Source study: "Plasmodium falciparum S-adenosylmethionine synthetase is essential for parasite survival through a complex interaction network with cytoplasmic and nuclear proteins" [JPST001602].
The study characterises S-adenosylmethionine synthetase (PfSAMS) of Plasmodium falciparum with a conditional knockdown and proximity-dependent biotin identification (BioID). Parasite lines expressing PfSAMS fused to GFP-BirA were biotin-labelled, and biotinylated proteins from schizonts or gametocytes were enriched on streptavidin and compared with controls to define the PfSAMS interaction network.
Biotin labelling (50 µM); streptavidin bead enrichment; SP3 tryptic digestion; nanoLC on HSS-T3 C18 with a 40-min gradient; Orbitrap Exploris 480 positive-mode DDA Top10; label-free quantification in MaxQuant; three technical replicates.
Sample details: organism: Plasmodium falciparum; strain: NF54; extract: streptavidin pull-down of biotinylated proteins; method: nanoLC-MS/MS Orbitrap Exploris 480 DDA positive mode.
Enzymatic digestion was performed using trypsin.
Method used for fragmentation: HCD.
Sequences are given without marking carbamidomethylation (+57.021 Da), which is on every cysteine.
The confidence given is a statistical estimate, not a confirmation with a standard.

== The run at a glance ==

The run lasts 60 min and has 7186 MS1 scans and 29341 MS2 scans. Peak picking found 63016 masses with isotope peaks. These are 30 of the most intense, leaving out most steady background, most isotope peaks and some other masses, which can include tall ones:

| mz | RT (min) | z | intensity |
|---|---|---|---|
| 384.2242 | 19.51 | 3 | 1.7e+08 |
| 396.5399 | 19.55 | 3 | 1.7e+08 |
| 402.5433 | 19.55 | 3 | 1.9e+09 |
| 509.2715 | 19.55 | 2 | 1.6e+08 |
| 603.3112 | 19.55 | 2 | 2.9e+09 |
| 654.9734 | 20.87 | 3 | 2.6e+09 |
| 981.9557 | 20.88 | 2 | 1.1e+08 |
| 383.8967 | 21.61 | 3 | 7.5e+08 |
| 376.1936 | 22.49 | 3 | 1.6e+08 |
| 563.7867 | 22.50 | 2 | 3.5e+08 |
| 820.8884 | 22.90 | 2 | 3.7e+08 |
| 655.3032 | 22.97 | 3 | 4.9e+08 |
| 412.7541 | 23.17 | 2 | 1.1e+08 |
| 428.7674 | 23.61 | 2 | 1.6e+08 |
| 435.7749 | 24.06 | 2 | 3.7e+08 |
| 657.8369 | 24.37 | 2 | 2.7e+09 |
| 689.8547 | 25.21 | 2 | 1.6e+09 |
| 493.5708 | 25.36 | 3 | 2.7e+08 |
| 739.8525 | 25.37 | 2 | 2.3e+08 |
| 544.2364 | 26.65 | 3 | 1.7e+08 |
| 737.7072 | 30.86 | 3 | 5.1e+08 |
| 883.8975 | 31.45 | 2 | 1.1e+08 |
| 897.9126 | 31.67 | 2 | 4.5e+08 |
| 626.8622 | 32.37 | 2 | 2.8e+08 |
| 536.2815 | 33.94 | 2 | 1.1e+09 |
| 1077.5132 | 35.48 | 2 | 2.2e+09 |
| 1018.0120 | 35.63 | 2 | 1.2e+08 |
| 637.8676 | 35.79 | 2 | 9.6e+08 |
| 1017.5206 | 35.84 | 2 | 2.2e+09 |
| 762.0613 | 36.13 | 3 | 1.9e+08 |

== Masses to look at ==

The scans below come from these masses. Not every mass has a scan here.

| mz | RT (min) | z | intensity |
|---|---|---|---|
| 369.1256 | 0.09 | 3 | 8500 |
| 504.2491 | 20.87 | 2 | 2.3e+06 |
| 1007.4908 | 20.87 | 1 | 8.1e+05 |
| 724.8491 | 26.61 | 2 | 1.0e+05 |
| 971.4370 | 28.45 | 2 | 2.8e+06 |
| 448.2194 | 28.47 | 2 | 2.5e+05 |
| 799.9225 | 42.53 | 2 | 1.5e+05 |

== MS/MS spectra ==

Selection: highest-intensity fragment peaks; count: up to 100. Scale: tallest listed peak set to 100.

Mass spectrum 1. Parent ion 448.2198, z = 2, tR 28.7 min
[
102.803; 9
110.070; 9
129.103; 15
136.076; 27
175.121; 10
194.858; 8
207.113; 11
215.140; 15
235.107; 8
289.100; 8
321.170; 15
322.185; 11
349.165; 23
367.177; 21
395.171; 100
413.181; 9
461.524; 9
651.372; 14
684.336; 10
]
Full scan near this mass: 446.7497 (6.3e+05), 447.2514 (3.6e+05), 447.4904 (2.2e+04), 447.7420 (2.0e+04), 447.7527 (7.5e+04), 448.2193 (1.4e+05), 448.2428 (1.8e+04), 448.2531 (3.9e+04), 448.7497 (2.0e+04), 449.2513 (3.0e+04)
Likeliest peptide: not identified

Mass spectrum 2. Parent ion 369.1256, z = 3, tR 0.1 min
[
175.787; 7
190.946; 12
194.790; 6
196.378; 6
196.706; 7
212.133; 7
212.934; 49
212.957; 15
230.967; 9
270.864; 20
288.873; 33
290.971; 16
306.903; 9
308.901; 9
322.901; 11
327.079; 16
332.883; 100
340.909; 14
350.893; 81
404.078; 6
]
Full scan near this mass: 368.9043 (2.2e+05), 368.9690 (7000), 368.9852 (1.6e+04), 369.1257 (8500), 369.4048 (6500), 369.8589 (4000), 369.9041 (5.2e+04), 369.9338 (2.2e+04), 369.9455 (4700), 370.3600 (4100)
Likeliest peptide: unassigned

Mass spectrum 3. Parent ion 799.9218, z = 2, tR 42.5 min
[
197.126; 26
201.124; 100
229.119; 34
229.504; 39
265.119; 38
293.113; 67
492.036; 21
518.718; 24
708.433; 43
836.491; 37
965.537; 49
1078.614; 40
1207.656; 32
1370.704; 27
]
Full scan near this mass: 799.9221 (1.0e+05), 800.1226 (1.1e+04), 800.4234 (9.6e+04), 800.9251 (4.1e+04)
Likeliest peptide: DIYELEQFTSIIK - very strong
Peak identities: 201.124 [a2] | 229.119 [b2] | 265.119 [internal-YE-CO] | 293.113 [internal-YE] | 708.433 [y6] | 836.491 [y7] | 965.537 [y8] | 1078.614 [y9] | 1207.656 [y10] | 1370.704 [y11]

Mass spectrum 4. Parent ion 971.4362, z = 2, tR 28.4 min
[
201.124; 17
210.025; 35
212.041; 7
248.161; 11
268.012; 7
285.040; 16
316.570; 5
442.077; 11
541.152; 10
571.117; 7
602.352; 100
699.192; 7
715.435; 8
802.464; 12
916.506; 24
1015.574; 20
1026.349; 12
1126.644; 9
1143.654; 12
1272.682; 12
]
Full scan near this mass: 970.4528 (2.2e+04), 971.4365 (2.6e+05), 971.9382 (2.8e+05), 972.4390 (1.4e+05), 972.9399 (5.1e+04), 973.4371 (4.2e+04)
Likeliest peptide: no confident match

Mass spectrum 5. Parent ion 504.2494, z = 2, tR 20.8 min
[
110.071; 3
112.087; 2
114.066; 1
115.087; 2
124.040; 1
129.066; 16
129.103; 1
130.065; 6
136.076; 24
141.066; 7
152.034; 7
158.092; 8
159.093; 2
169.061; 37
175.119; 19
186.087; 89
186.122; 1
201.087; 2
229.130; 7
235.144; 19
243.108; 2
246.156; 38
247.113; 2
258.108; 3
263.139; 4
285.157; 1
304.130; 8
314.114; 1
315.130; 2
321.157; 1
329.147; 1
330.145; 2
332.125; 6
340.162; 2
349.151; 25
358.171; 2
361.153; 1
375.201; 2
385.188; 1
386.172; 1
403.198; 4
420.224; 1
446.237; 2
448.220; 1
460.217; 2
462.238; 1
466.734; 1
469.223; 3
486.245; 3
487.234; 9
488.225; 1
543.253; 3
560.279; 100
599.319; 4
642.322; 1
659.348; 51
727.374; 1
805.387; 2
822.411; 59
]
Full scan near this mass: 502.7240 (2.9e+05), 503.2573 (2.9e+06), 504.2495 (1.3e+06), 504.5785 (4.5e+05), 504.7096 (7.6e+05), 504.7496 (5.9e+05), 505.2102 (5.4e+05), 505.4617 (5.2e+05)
Likeliest peptide: GQYVGGAEAR - very strong
Peak identities: 112.087 [immonium R-NH3] | 129.066 [internal-GA] | 136.076 [immonium Y] | 158.092 [a2] | 169.061 [b2-NH3] | 175.119 [y1] | 186.087 [b2] | 201.087 [internal-AE] | 229.130 [y2-NH3] | 235.144 [internal-YV-CO] | 246.156 [y2] | 258.108 [internal-GAE] | 263.139 [internal-YV] | 285.157 [internal-VGGA] | 315.130 [internal-GGAE] | 321.157 [a3] | 329.147 [internal-GAEA] | 332.125 [b3-NH3] | 349.151 [b3] | 358.171 [y3-NH3] | 375.201 [y3] | 403.198 [y8-NH3++] | 420.224 [a4] | 446.237 [y4] | 448.220 [b4] | 466.734 [y9-H2O++] | 487.234 [b5-H2O] | 543.253 [y6-NH3] | 560.279 [y6] | 642.322 [y7-NH3] | 659.348 [y7] | 805.387 [y8-NH3] | 822.411 [y8]

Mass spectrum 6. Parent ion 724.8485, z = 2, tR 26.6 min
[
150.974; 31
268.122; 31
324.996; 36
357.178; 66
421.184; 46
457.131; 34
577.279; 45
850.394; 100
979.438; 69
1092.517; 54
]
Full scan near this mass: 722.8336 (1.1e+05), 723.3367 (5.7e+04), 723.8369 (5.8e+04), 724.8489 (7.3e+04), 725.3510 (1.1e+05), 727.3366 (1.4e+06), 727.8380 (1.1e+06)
Likeliest peptide: IGGELELCGVNCK - strong
Peak identities: 357.178 [b4] | 421.184 [y3] | 577.279 [y5] | 850.394 [y7] | 979.438 [y8] | 1092.517 [y9]

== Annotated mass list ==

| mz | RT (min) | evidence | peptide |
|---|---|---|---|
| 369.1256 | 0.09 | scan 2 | not assigned |
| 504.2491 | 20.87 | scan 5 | GQYVGGAEAR |
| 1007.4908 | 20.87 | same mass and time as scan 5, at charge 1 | GQYVGGAEAR |
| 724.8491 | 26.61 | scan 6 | IGGELELCGVNCK |
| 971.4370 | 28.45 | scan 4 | not assigned |
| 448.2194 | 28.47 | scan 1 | not assigned |
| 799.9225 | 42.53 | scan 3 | DIYELEQFTSIIK |